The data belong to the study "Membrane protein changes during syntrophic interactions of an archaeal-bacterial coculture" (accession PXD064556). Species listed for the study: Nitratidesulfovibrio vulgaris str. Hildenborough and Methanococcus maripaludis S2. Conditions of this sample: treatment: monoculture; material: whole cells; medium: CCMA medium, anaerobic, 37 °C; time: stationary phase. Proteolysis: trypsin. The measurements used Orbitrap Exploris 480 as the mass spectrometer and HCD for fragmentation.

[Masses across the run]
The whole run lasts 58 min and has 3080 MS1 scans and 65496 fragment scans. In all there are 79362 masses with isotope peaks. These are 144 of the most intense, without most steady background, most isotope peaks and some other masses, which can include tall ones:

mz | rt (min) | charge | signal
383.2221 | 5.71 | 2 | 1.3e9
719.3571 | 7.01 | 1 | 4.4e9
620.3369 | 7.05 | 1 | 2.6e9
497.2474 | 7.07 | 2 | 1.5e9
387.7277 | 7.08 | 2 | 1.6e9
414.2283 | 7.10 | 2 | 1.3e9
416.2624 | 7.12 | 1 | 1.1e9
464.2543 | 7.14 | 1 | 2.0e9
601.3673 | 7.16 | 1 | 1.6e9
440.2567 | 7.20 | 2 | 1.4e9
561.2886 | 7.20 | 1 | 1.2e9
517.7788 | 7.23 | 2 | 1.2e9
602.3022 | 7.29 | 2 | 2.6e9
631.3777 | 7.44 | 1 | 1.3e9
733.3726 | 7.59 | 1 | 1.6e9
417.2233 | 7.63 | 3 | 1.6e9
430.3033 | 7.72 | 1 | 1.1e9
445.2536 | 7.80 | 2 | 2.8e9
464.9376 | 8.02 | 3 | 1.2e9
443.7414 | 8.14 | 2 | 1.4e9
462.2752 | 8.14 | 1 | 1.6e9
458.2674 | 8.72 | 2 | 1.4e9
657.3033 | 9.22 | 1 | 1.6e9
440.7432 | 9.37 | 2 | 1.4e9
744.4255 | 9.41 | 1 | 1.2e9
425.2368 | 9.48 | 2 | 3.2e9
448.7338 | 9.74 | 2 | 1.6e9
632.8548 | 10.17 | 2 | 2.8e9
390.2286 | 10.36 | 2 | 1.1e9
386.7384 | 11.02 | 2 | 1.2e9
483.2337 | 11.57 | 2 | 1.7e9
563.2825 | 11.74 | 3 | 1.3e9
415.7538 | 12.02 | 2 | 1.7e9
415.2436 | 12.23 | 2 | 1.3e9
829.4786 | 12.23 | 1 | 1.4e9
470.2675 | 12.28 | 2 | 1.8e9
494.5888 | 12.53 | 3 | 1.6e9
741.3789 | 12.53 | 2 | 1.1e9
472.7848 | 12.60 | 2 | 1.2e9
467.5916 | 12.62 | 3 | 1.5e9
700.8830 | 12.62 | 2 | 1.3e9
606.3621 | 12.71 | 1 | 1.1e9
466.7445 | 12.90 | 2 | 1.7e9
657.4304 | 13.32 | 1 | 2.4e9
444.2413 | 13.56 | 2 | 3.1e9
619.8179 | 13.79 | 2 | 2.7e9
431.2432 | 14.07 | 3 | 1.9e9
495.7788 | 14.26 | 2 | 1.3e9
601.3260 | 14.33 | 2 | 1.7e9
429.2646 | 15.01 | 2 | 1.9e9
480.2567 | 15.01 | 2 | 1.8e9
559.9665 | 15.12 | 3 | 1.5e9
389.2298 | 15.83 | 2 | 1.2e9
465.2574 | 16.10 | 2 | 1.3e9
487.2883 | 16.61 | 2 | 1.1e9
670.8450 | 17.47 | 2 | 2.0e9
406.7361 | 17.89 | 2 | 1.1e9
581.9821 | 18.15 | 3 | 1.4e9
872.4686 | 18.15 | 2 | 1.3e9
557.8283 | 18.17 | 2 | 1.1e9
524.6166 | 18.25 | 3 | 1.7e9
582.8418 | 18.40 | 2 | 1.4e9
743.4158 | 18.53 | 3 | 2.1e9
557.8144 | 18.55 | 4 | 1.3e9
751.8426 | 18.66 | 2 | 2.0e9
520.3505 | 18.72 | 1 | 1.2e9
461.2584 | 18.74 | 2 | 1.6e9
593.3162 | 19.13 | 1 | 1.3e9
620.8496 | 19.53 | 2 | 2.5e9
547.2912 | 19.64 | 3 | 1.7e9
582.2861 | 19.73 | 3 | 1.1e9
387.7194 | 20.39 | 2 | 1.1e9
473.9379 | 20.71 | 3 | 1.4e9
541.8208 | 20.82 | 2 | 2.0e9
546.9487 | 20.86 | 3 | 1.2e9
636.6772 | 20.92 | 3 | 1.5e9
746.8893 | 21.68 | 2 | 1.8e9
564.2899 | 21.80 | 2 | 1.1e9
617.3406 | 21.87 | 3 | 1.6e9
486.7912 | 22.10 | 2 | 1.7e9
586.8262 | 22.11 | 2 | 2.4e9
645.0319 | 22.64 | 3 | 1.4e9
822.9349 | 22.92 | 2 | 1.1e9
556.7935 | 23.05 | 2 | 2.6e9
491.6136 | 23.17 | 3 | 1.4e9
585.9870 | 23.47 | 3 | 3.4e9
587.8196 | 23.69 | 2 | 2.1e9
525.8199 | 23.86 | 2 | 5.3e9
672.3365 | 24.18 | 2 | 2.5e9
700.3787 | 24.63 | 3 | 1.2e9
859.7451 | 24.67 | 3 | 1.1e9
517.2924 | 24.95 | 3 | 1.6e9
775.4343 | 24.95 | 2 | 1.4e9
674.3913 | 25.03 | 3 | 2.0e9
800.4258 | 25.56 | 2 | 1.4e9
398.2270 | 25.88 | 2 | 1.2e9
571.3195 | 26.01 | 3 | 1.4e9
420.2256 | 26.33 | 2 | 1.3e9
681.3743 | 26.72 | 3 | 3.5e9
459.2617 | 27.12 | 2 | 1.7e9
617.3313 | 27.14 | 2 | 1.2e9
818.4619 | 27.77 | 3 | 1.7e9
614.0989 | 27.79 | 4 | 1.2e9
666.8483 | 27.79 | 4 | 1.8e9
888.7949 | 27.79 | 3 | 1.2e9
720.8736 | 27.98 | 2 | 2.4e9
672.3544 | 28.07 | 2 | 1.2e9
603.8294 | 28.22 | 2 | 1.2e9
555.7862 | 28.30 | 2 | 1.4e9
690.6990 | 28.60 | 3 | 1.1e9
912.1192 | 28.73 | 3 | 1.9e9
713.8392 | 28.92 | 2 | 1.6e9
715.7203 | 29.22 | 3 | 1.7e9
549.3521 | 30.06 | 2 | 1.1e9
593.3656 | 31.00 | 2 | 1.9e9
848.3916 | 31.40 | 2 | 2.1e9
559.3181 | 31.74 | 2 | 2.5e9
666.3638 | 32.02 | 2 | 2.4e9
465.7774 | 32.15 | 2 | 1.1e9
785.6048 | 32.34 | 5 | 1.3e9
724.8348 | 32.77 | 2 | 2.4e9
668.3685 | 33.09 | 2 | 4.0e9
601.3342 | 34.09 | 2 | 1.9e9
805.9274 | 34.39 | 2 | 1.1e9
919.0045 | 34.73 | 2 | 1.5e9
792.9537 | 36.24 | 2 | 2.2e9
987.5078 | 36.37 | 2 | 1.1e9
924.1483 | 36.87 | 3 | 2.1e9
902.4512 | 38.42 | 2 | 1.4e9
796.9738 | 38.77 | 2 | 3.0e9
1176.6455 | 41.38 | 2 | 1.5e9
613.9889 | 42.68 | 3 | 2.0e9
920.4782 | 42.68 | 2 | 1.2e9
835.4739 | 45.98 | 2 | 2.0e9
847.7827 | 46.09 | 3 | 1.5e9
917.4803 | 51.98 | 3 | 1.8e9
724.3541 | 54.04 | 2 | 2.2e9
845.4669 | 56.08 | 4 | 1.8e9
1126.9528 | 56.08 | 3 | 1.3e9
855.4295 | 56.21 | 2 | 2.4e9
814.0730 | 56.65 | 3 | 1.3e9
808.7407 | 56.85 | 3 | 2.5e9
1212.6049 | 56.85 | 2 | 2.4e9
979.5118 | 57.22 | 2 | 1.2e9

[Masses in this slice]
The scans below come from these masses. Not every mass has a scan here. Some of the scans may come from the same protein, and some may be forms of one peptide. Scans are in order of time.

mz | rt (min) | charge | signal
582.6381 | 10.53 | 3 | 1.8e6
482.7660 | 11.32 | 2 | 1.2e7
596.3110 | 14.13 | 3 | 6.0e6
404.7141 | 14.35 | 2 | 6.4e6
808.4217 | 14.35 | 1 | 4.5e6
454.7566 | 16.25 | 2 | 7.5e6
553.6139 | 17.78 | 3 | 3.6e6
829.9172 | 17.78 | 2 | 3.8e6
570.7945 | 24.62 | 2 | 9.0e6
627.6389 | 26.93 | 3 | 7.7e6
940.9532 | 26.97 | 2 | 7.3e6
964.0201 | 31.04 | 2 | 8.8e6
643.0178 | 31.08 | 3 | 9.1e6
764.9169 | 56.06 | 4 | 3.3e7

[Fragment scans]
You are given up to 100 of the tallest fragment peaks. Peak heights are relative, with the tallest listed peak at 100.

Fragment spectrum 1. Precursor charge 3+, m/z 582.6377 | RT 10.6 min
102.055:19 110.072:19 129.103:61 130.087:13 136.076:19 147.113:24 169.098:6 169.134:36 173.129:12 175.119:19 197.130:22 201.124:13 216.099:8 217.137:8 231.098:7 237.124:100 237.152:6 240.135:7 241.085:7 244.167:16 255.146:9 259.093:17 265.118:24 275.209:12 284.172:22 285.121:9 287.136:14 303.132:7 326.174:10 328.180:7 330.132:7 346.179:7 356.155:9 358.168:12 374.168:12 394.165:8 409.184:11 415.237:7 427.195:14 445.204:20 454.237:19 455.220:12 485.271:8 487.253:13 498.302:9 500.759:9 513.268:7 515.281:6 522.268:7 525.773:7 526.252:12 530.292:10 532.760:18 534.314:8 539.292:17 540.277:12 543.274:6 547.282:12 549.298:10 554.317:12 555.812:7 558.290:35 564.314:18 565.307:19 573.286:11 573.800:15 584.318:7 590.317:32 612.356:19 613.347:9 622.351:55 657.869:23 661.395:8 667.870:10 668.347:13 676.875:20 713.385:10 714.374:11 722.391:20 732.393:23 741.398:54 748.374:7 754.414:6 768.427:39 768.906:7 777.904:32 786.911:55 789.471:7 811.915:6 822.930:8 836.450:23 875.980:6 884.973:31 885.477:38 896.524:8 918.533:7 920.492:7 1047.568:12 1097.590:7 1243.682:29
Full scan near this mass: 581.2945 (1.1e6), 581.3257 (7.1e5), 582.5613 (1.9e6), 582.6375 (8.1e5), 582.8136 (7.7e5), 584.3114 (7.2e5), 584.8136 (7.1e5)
Matches: {"TYEELDVKPHHIHK": 0.99}
Protein: Uncharacterized protein (MMP0948, Q6LYP2)
Fragment annotation: 237.124 [a2], 129.103 [y1-H2O], 741.398 [y12^2+], 768.427 [y6], 147.113 [y1], 265.118 [b2], 732.393 [y12-H2O^2+], 284.172 [y2], 676.875 [y11^2+], 612.356 [y10^2+], 102.055 [imm(E)], 110.072 [imm(H)], 136.076 [imm(Y)], 130.087 [y1-NH3], 667.870 [y11-H2O^2+], 498.302 [y8^2+], 394.165 [b3], 896.524 [y7], 534.314 [y4], 822.930 [y13^2+], 555.812 [y9^2+]

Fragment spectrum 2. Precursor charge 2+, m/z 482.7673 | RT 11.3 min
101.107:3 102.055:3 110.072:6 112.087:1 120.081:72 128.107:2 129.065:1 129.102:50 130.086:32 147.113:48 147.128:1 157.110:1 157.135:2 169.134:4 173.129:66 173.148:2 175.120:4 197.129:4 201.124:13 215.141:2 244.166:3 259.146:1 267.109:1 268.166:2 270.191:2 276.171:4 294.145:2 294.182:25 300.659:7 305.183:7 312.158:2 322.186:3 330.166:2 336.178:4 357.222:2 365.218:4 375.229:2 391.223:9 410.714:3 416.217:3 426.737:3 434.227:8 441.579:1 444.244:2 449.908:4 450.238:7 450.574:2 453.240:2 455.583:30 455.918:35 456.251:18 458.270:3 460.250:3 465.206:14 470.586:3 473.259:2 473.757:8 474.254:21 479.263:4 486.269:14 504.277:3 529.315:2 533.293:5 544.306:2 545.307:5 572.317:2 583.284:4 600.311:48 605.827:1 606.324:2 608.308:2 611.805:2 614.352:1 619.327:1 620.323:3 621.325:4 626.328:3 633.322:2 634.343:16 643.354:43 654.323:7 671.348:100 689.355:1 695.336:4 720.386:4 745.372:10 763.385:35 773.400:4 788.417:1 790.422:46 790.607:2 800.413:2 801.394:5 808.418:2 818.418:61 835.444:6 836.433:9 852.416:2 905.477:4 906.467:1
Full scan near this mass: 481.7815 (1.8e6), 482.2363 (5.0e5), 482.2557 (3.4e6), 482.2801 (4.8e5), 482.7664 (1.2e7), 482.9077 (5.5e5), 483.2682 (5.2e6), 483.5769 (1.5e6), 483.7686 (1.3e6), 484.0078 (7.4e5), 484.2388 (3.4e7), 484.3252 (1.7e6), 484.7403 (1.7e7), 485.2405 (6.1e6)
Matches: {"RLSENAFK": 0.99}
Protein: Uncharacterized protein (MMP0948, Q6LYP2)
Fragment annotation: 671.348 [b6], 120.081 [imm(F)], 818.418 [b7], 129.102 [y1-H2O], 600.311 [b5], 147.113 [y1], 790.422 [a7], 643.354 [a6], 130.086 [y1-NH3], 294.182 [y2], 474.254 [prec-NH3^2+], 486.269 [b4], 473.757 [prec-H2O^2+], 654.323 [b6-NH3], 300.659 [b5^2+], 801.394 [b7-NH3], 336.178 [b6^2+], 276.171 [y2-H2O], 583.284 [b5-NH3], 695.336 [y6], 365.218 [y3], 479.263 [y4], 102.055 [imm(E)], 458.270 [a4], 101.107 [imm(K)], 808.418 [y7], 357.222 [b3], 800.413 [b7-H2O], 270.191 [b2], 608.308 [y5], 572.317 [a5], 112.087 [imm(R-NH3)]
Probably co-isolated: SIETVESAK (2+), giving 201.124 [b2], 305.183 [y3], 330.166 [b3], 434.227 [y4], 533.293 [y5], 634.343 [y6], 763.385 [y7]

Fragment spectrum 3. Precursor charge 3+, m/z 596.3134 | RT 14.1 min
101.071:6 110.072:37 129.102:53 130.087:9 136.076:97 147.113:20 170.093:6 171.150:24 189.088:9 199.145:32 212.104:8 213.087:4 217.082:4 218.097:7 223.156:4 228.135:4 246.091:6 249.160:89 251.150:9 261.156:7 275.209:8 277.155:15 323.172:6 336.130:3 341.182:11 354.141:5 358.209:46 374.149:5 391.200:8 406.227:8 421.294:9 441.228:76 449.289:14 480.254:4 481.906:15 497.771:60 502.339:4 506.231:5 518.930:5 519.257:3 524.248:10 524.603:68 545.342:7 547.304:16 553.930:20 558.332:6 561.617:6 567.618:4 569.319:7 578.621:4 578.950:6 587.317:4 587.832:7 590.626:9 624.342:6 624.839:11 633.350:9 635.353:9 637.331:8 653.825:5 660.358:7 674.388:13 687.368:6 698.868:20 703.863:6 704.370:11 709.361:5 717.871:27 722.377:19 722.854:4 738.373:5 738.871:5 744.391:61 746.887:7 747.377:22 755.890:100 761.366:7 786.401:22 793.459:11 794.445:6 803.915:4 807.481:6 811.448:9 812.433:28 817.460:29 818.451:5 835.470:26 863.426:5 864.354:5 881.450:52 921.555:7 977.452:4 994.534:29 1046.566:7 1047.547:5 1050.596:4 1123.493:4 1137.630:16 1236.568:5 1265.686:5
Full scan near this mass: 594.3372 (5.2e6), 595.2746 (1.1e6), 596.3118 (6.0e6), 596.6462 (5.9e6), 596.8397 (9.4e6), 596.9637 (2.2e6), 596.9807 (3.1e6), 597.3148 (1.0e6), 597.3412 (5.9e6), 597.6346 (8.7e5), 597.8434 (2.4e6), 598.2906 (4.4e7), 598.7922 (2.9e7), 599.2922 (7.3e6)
Matches: {"YINMQSEKYQNLKK": 0.99}
Protein: Uncharacterized protein (MMP0948, Q6LYP2)
Fragment annotation: 755.890 [y12^2+], 136.076 [imm(Y)], 249.160 [a2], 129.102 [y1-H2O], 812.433 [y13^2+], 747.377 [y12-NH3^2+], 698.868 [y11^2+], 147.113 [y1], 1137.630 [y9], 277.155 [b2], 793.459 [y6], 624.839 [y10-NH3^2+], 130.087 [y1-NH3], 633.350 [y10^2+], 275.209 [y2], 391.200 [b3], 746.887 [y12-H2O^2+], 569.319 [y9^2+], 921.555 [y7], 624.342 [y10-H2O^2+], 101.071 [imm(Q)], 1265.686 [y10], 374.149 [NMQ internal], 977.452 [b8-NH3], 1050.596 [y8], 803.915 [y13-NH3^2+], 502.339 [y4], 519.257 [YQNL internal]
Probably co-isolated: VVIHGESLPNK (2+), giving 199.145 [b2], 261.156 [y2], 358.209 [y3], 449.289 [b4], 635.353 [b6], 687.368 [y6], 744.391 [y7], 835.470 [b8], 881.450 [y8], 994.534 [y9], 1046.566 [b10]

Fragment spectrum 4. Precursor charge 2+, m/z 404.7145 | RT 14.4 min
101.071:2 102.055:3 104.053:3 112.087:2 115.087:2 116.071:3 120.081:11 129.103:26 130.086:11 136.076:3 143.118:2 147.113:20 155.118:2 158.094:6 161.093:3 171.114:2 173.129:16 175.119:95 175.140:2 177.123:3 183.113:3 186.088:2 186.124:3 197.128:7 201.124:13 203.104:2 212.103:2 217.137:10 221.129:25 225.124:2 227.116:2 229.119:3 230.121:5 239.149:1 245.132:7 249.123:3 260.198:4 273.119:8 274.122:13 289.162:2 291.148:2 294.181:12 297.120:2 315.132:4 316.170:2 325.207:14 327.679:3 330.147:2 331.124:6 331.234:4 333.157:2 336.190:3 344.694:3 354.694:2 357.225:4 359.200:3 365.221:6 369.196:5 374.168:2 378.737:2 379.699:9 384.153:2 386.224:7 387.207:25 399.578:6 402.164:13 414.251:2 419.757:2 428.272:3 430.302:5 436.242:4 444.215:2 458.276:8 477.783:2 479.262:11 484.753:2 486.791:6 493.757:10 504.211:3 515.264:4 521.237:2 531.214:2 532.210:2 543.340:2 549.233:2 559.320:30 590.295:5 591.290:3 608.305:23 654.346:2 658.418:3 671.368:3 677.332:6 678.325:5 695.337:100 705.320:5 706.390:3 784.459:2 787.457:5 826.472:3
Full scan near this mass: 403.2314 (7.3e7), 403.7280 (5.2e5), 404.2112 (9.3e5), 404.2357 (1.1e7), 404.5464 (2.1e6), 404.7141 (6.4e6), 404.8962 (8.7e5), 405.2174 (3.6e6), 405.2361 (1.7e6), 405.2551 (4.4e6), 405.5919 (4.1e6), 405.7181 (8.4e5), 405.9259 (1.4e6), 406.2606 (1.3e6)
Relative to scan 2, this peptide measures about 156.11 Da lighter. Shared peaks include scan 2's y1, y2, y3, y4, y5 and y6.
Matches: {"LSENAFK": 0.99}
Protein: Uncharacterized protein (MMP0948, Q6LYP2)
Fragment annotation: 695.337 [y6], 129.103 [y1-H2O], 608.305 [y5], 147.113 [y1], 173.129 [a2], 402.164 [SENA internal], 201.124 [b2], 294.181 [y2], 120.081 [imm(F)], 479.262 [y4], 130.086 [y1-NH3], 365.221 [y3], 331.124 [SEN internal], 677.332 [y6-H2O], 590.295 [y5-H2O], 315.132 [ENA internal], 102.055 [imm(E)], 183.113 [b2-H2O], 333.157 [NAF internal], 297.120 [ENA-H2O internal]
Probably co-isolated: KLGKEDIVAIK (3+), giving 260.198 [y2], 331.234 [y3], 430.302 [y4], 658.418 [y6], 784.459 [b7], 787.457 [y7]

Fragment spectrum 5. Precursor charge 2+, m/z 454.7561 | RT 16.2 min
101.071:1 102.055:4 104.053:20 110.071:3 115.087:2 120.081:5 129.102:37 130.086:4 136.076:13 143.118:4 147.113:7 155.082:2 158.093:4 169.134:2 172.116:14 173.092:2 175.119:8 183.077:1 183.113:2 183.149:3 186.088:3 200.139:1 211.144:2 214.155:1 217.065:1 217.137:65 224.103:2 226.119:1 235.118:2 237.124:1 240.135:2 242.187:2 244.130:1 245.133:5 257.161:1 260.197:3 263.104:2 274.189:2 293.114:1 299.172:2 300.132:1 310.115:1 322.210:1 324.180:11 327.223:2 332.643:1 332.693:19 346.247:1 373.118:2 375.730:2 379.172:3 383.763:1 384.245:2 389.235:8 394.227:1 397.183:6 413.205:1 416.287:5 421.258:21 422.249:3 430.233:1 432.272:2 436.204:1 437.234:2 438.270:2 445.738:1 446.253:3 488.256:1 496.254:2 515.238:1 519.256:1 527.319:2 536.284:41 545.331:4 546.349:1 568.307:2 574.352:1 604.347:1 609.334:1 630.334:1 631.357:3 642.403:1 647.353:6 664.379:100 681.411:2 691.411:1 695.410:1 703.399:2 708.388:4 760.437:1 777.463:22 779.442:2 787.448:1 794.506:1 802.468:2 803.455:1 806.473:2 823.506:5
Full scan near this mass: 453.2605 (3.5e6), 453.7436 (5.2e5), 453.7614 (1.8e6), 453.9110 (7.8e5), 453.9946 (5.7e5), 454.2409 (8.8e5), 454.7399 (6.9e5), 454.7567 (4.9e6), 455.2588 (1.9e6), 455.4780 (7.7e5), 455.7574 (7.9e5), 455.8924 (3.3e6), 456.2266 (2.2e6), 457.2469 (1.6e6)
Matches: {"MIKDFVR": 0.99}
Protein: Energy conserving hydrogenase A small subunit (ehaN, Q6LX91)
Fragment annotation: 664.379 [y5], 217.137 [a2], 536.284 [y4], 777.463 [y6], 421.258 [y3], 104.053 [imm(M)], 332.693 [y5^2+], 324.180 [y5-NH3^2+], 175.119 [y1], 389.235 [y6^2+], 647.353 [y5-NH3], 245.133 [b2], 120.081 [imm(F)], 158.093 [y1-NH3], 242.187 [IK internal], 263.104 [DF internal], 274.189 [y2], 244.130 [KD internal], 488.256 [b4], 257.161 [y2-NH3], 519.256 [y4-NH3], 760.437 [y6-NH3]

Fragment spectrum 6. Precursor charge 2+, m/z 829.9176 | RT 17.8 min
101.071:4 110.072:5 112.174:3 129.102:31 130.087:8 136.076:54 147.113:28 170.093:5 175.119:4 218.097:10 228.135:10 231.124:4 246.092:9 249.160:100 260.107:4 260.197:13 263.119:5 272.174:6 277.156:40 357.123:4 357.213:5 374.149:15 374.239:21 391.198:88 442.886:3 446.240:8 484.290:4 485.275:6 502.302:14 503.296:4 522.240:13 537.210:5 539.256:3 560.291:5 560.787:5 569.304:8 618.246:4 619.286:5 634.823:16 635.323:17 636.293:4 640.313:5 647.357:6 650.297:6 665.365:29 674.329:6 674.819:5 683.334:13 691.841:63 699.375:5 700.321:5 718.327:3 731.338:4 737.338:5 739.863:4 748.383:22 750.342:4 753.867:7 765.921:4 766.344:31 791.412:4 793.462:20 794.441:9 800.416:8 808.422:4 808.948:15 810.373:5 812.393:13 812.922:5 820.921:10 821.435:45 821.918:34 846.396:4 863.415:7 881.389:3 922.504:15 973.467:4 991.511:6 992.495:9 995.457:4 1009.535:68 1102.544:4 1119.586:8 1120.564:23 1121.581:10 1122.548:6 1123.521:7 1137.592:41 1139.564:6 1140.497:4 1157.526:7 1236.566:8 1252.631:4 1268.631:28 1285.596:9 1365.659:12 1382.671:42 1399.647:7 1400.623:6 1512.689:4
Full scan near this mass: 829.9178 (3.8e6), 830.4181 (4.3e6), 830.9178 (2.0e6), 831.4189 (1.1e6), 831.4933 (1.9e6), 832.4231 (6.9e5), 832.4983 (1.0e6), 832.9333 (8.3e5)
Compared with scan 3, the neutral mass is about 128.10 Da lighter. The peaks in common include that scan's b2, b3 and y1. Moved by the same mass: that scan's y4 to 374.239 (y3 here), y6 to 665.365 (y5 here), y7 to 793.462 (y6 here), y8 to 922.504 (y7 here), y9 to 1009.535 (y8 here).
Matches: {"YINMQSEKYQNLK": 0.99}
Protein: Uncharacterized protein (MMP0948, Q6LYP2)
Fragment annotation: 249.160 [a2], 391.198 [b3], 1009.535 [y8], 691.841 [y11^2+], 136.076 [imm(Y)], 1382.671 [y11], 1137.592 [y9], 277.156 [b2], 129.102 [y1-H2O], 665.365 [y5], 147.113 [y1], 1268.631 [y10], 1120.564 [y9-NH3], 748.383 [y12^2+], 374.239 [y3], 793.462 [y6], 635.323 [y10^2+ iso1], 634.823 [y10^2+], 922.504 [y7], 374.149 [NMQ internal], 502.302 [y4], 260.197 [y2], 522.240 [b4], 683.334 [y11-NH3^2+], 1365.659 [y11-NH3], 820.921 [prec-H2O^2+], 218.097 [NM-CO internal], 228.135 [IN internal], 246.092 [NM internal], 1285.596 [b10], 992.495 [y8-NH3], 130.087 [y1-NH3], 569.304 [y9^2+], 1119.586 [y9-H2O], 1399.647 [b11], 1157.526 [b9], 650.297 [b5], 485.275 [y4-NH3], 991.511 [y8-H2O], 560.787 [y9-NH3^2+], 357.213 [y3-NH3], 700.321 [b11^2+], 737.338 [b6], 560.291 [y9-H2O^2+], 484.290 [y4-H2O], 739.863 [y12-NH3^2+], 101.071 [imm(Q)], 260.107 [MQ internal], 1140.497 [b9-NH3]

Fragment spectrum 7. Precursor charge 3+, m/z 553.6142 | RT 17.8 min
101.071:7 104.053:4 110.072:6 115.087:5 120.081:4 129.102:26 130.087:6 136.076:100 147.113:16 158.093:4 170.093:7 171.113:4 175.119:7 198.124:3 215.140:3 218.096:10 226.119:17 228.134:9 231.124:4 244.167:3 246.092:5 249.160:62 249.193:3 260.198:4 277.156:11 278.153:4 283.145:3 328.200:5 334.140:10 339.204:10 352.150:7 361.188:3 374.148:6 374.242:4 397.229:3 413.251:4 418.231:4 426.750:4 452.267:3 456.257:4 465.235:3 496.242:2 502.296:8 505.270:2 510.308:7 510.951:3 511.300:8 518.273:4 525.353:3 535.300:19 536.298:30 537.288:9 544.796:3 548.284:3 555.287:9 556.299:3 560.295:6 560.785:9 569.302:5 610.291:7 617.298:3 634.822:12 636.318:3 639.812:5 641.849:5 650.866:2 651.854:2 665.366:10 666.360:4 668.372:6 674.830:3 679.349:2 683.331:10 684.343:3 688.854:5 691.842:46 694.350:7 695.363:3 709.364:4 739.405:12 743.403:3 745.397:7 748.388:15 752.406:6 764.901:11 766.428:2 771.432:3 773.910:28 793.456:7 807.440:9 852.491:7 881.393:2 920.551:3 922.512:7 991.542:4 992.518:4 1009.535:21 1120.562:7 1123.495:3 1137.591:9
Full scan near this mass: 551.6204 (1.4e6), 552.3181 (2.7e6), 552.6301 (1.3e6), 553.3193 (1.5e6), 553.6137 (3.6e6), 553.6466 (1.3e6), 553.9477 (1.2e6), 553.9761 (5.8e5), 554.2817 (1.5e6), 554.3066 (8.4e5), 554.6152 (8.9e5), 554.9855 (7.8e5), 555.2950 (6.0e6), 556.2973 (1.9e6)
The same neutral mass as scan 6, in a different charge state and at about the same time. Recurring here: that scan's y6, y7, y8, y9, y9^2+, y10^2+, y11^2+ and y12^2+.
Matches: {"YINMQSEKYQNLK": 0.99}
Protein: Uncharacterized protein (MMP0948, Q6LYP2)
Fragment annotation: 136.076 [imm(Y)], 249.160 [a2], 691.842 [y11^2+], 129.102 [y1-H2O], 1009.535 [y8], 147.113 [y1], 748.388 [y12^2+], 634.822 [y10^2+], 277.156 [b2], 683.331 [y11-NH3^2+], 218.096 [NM-CO internal], 665.366 [y5], 560.785 [y9-NH3^2+], 1137.591 [y9], 228.134 [IN internal], 502.296 [y4], 922.512 [y7], 793.456 [y6], 101.071 [imm(Q)], 1120.562 [y9-NH3], 130.087 [y1-NH3], 374.148 [NMQ internal], 560.295 [y9-H2O^2+], 569.302 [y9^2+], 246.092 [NM internal], 104.053 [imm(M)], 992.518 [y8-NH3], 260.198 [y2], 374.242 [y3], 397.229 [y6^2+], 505.270 [y8^2+]

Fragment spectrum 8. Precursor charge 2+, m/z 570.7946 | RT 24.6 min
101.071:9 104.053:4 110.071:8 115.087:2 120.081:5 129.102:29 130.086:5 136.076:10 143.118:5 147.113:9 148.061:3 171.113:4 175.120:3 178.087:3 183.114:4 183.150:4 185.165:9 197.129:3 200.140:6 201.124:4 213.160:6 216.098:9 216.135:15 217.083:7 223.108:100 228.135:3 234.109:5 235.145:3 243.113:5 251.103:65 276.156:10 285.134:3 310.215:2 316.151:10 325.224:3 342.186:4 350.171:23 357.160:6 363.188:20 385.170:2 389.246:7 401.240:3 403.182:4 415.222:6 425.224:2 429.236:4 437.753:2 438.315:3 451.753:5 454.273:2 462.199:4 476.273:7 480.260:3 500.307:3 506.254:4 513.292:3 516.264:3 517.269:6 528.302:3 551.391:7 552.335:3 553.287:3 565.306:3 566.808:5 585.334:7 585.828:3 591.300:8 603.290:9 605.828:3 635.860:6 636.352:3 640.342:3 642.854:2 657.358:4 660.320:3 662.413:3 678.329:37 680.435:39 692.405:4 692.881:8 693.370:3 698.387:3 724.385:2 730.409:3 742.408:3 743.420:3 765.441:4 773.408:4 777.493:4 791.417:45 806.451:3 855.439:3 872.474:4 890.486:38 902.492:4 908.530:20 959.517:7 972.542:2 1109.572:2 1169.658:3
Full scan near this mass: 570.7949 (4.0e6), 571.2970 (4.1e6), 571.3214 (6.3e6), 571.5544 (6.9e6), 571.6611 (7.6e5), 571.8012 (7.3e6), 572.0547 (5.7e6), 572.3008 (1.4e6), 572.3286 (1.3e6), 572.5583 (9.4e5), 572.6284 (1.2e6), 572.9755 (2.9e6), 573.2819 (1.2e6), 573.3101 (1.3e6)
Matches: {"SYVLSDISKE": 0.99}
Protein: Conserved hypothetical archaeal protein (MMP0222, Q6M0P7)
Fragment annotation: 223.108 [a2], 251.103 [b2], 791.417 [y7], 890.486 [y8], 678.329 [y6], 350.171 [b3], 363.188 [y3], 216.135 [SK internal], 276.156 [y2], 316.151 [LSD internal], 136.076 [imm(Y)], 185.165 [VL-CO internal], 591.300 [y5], 476.273 [y4], 213.160 [VL internal], 415.222 [VLSD internal], 183.114 [LS-H2O internal], 403.182 [SDIS internal], 773.408 [y7-H2O], 201.124 [LS internal], 429.236 [LSDI internal], 872.474 [y8-H2O], 660.320 [y6-H2O], 148.061 [y1]

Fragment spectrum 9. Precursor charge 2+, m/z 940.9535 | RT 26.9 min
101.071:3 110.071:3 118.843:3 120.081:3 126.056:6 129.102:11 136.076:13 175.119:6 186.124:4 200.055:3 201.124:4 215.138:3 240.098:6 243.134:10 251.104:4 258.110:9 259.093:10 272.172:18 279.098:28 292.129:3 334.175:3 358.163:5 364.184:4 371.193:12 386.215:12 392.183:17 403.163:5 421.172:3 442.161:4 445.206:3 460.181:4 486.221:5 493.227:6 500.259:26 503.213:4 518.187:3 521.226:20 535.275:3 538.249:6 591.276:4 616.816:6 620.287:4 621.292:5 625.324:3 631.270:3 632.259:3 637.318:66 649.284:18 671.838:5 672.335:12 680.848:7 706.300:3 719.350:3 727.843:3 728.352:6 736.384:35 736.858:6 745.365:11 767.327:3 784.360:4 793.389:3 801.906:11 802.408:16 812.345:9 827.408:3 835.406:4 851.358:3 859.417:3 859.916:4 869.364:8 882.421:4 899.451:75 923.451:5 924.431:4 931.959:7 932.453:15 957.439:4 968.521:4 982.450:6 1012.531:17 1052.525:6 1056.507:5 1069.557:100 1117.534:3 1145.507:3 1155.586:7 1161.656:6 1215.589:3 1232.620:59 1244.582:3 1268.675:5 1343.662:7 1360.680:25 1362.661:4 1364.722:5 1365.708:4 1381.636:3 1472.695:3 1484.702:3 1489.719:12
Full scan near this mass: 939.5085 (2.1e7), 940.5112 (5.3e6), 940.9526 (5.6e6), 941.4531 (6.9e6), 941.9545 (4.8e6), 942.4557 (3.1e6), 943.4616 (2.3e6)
Matches: {"YDIEQYGIYVHNNPR": 0.99}
Protein: Energy conserving hydrogenase A small subunit (ehaN, Q6LX91)
Fragment annotation: 1069.557 [y9], 899.451 [y7], 637.318 [y5], 1232.620 [y10], 736.384 [y6], 279.098 [b2], 500.259 [y4], 1360.680 [y11], 521.226 [b4], 649.284 [b5], 272.172 [y2], 392.183 [b3], 1012.531 [y8], 802.408 [y13^2+ iso1], 136.076 [imm(Y)], 1489.719 [y12], 672.335 [y11-NH3^2+], 386.215 [y3], 371.193 [IEQ internal], 801.906 [y13^2+], 745.365 [y12^2+], 243.134 [IE internal], 258.110 [EQ internal], 812.345 [b6], 869.364 [b7], 680.848 [y11^2+], 1343.662 [y11-NH3], 736.858 [y12-NH3^2+], 982.450 [b8], 240.098 [EQ-H2O internal], 493.227 [a4], 616.816 [y10^2+], 1052.525 [y9-NH3], 175.119 [y1], 358.163 [DIE internal], 486.221 [DIEQ internal], 621.292 [a5], 403.163 [EQY-H2O internal], 251.104 [a2], 364.184 [a3], 859.916 [y14^2+ iso1], 882.421 [y7-NH3], 620.287 [y5-NH3], 503.213 [b4-H2O], 292.129 [QY internal], 859.417 [y14^2+], 110.071 [imm(H)], 535.275 [y9^2+], 793.389 [y13-NH3^2+], 1381.636 [b11], 1215.589 [y10-NH3], 1145.507 [b9], 632.259 [b5-NH3], 101.071 [imm(Q)], 421.172 [EQY internal], 631.270 [b5-H2O], 215.138 [IE-CO internal], 851.358 [b7-H2O], 1472.695 [y12-NH3], 1244.582 [b10], 334.175 [YGI internal]

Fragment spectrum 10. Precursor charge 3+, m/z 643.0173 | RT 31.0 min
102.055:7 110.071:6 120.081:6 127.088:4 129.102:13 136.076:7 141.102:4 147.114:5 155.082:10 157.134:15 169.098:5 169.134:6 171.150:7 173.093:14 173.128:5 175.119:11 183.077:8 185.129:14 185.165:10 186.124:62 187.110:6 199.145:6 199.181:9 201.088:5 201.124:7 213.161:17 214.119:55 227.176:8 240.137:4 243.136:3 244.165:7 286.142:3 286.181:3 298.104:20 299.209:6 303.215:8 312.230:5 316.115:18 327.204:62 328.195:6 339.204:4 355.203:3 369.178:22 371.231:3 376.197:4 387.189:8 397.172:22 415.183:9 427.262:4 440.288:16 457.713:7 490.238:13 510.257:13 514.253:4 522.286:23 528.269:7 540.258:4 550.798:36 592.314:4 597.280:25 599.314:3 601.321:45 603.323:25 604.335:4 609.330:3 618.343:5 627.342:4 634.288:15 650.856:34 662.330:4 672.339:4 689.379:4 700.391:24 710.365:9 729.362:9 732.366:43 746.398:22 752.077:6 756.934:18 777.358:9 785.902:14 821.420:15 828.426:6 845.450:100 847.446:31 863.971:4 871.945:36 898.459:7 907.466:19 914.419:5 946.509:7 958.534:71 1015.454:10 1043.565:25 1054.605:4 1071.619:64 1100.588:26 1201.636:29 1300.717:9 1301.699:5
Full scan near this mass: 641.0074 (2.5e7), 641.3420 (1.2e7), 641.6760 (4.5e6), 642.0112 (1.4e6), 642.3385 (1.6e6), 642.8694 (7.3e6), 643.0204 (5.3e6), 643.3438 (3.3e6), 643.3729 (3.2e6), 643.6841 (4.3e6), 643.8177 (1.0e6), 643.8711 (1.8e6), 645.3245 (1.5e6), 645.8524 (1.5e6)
Matches: {"EADVLVVTGPVTGAWEKR": 0.99}
Protein: Energy conserving hydrogenase A small subunit (ehaN, Q6LX91)
Fragment annotation: 601.321 [y11^2+], 550.798 [y10^2+], 650.856 [y12^2+], 847.446 [y7], 1201.636 [y11], 1100.588 [y10], 1043.565 [y9], 700.391 [y13^2+], 522.286 [y9^2+], 397.172 [b4-H2O], 746.398 [y6], 298.104 [b3-H2O], 316.115 [b3], 756.934 [y14^2+], 173.093 [a2], 510.257 [b5-H2O], 175.119 [y1], 415.183 [b4], 1300.717 [y12], 183.077 [b2-H2O], 387.189 [a4], 303.215 [y2], 946.509 [y8], 528.269 [b5], 102.055 [a1], 312.230 [VLV internal], 618.343 [y4], 201.088 [b2], 689.379 [y5], 627.342 [b6], 592.314 [y11-H2O^2+], 286.142 [ADV internal], 609.330 [b6-H2O]
Probably co-isolated: NVLILEINSNR (2+), giving 214.119 [b2], 327.204 [b3], 376.197 [y3], 440.288 [b4], 490.238 [y4], 603.323 [y5], 732.366 [y6], 845.450 [y7], 958.534 [y8], 1071.619 [y9]

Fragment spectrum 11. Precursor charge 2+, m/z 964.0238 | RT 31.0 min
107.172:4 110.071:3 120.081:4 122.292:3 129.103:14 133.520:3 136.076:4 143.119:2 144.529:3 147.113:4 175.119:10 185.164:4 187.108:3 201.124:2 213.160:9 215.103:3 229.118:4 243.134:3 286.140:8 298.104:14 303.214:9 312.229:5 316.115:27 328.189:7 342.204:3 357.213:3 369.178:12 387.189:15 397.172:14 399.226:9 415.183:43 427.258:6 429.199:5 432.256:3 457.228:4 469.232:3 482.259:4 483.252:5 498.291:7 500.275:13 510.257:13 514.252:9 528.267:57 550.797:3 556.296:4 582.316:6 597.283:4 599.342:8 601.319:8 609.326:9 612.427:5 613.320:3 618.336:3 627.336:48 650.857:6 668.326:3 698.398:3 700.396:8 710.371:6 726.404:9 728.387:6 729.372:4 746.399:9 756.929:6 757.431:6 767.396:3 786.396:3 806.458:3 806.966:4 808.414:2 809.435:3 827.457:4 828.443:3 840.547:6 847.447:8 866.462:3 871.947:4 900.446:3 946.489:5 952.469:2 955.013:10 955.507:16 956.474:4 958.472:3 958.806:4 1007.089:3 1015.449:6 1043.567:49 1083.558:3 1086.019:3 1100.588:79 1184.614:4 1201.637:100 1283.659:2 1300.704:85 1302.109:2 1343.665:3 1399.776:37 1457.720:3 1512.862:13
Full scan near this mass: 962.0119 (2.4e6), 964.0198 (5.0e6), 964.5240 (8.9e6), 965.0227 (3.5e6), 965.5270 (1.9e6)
Same neutral mass as scan 10, at another charge and at about the same time. The peaks in common include scan 10's y10, y10^2+, y11, y11^2+, y12, y12^2+, y13^2+ and y14^2+.
Matches: {"EADVLVVTGPVTGAWEKR": 0.99}
Protein: Energy conserving hydrogenase A small subunit (ehaN, Q6LX91)
Fragment annotation: 1201.637 [y11], 1300.704 [y12], 1100.588 [y10], 528.267 [b5], 1043.567 [y9], 627.336 [b6], 415.183 [b4], 1399.776 [y13], 316.115 [b3], 955.507 [prec-NH3^2+], 387.189 [a4], 397.172 [b4-H2O], 298.104 [b3-H2O], 1512.862 [y14], 510.257 [b5-H2O], 500.275 [a5], 175.119 [y1], 955.013 [prec-H2O^2+], 609.326 [b6-H2O], 726.404 [b7], 213.160 [VL internal], 399.226 [ADVL internal], 303.214 [y2], 746.399 [y6], 847.447 [y7], 700.396 [y13^2+], 286.140 [ADV internal], 601.319 [y11^2+], 599.342 [a6], 328.189 [DVL internal], 650.857 [y12^2+], 757.431 [y14^2+ iso1], 756.929 [y14^2+], 427.258 [DVLV internal], 728.387 [y6-H2O], 312.229 [VLV internal], 729.372 [y6-NH3], 827.457 [b8], 185.164 [VL-CO internal], 806.966 [y15^2+ iso1], 1184.614 [y11-NH3], 187.108 [DV-CO internal], 809.435 [b8-H2O], 432.256 [y3], 1083.558 [y10-NH3], 618.336 [y4], 806.458 [y15^2+], 357.213 [VVTG internal], 215.103 [DV internal], 866.462 [b9-H2O], 550.797 [y10^2+], 201.124 [VT internal]

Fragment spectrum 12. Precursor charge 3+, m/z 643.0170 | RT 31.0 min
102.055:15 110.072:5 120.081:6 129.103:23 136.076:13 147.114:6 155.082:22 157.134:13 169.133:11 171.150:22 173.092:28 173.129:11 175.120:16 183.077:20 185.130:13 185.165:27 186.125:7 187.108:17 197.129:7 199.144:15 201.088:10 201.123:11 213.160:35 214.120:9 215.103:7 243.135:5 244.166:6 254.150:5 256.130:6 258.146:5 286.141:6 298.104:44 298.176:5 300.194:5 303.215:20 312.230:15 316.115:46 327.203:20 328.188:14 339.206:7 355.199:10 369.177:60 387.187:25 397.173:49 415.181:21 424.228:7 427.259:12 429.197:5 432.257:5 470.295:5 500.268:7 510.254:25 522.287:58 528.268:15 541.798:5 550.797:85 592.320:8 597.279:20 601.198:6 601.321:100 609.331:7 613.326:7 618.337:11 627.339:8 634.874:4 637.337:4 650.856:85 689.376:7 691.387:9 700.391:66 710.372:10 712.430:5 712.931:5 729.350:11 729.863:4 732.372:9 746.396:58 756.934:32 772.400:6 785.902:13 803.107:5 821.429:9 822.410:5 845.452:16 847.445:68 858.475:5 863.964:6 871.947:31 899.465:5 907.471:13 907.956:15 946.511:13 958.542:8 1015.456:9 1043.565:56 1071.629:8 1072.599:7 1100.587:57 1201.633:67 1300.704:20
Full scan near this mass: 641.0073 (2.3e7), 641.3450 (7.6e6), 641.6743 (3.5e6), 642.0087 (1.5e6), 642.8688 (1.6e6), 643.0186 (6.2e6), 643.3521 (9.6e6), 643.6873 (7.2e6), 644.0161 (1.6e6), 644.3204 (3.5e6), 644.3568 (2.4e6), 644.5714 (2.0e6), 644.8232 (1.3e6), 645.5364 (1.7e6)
Same precursor as scan 10 and at about the same time. Recurring here: that scan's y10, y10^2+, y11, y11^2+, y12, y12^2+, y13^2+ and y14^2+.
Matches: {"EADVLVVTGPVTGAWEKR": 0.99}
Protein: Energy conserving hydrogenase A small subunit (ehaN, Q6LX91)
Fragment annotation: 601.321 [y11^2+], 650.856 [y12^2+], 550.797 [y10^2+], 847.445 [y7], 1201.633 [y11], 700.391 [y13^2+], 746.396 [y6], 522.287 [y9^2+], 1100.587 [y10], 1043.565 [y9], 397.173 [b4-H2O], 316.115 [b3], 298.104 [b3-H2O], 213.160 [VL internal], 756.934 [y14^2+], 173.092 [a2], 185.165 [VL-CO internal], 387.187 [a4], 510.254 [b5-H2O], 171.150 [VV-CO internal], 155.082 [GP internal], 415.181 [b4], 183.077 [b2-H2O], 303.215 [y2], 1300.704 [y12], 187.108 [DV-CO internal], 175.120 [y1], 528.268 [b5], 312.230 [VLV internal], 199.144 [VV internal], 102.055 [a1], 328.188 [DVL internal], 946.511 [y8], 427.259 [DVLV internal], 618.337 [y4], 169.133 [PV-CO internal], 201.123 [VT internal], 173.129 [VT-CO internal], 355.199 [VTGP internal], 201.088 [b2], 691.387 [y13-H2O^2+], 627.339 [b6], 592.320 [y11-H2O^2+], 424.228 [y7^2+], 215.103 [DV internal], 197.129 [PV internal], 609.331 [b6-H2O], 689.376 [y5], 286.141 [ADV internal], 256.130 [TGP internal], 432.257 [y3], 298.176 [PVT internal], 541.798 [y10-H2O^2+], 254.150 [GPV internal], 300.194 [VVT internal], 258.146 [EK internal], 637.337 [prec-NH3^3+]

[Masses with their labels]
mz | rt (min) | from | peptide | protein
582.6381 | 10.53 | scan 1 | TYEELDVKPHHIHK | Uncharacterized protein (Q6LYP2)
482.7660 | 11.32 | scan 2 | RLSENAFK | Uncharacterized protein (Q6LYP2)
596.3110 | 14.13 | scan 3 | YINMQSEKYQNLKK | Uncharacterized protein (Q6LYP2)
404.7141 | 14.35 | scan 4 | LSENAFK | Uncharacterized protein (Q6LYP2)
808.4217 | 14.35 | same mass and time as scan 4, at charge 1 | LSENAFK | Uncharacterized protein (Q6LYP2)
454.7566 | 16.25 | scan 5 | MIKDFVR | ehaN
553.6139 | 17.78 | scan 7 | YINMQSEKYQNLK | Uncharacterized protein (Q6LYP2)
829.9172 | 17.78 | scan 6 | YINMQSEKYQNLK | Uncharacterized protein (Q6LYP2)
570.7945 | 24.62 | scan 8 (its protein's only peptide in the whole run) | SYVLSDISKE | Conserved hypothetical archaeal protein (Q6M0P7) (rests on one peptide)
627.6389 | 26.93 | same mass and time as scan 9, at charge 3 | YDIEQYGIYVHNNPR | ehaN
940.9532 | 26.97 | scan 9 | YDIEQYGIYVHNNPR | ehaN
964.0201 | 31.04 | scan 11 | EADVLVVTGPVTGAWEKR | ehaN
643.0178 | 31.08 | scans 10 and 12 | EADVLVVTGPVTGAWEKR | ehaN
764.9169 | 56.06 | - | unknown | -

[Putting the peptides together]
- Scans 1, 2, 3, 4, 6 and 7: 5 peptides of Uncharacterized protein (MMP0948, Q6LYP2). These scans cover residues 32-45 and 79-100 of its 118 residues.
- Scans 5, 9, 10, 11 and 12: 3 peptides of Energy conserving hydrogenase A small subunit (ehaN, Q6LX91). These scans cover residues 1-7 and 36-68 of its 156 residues.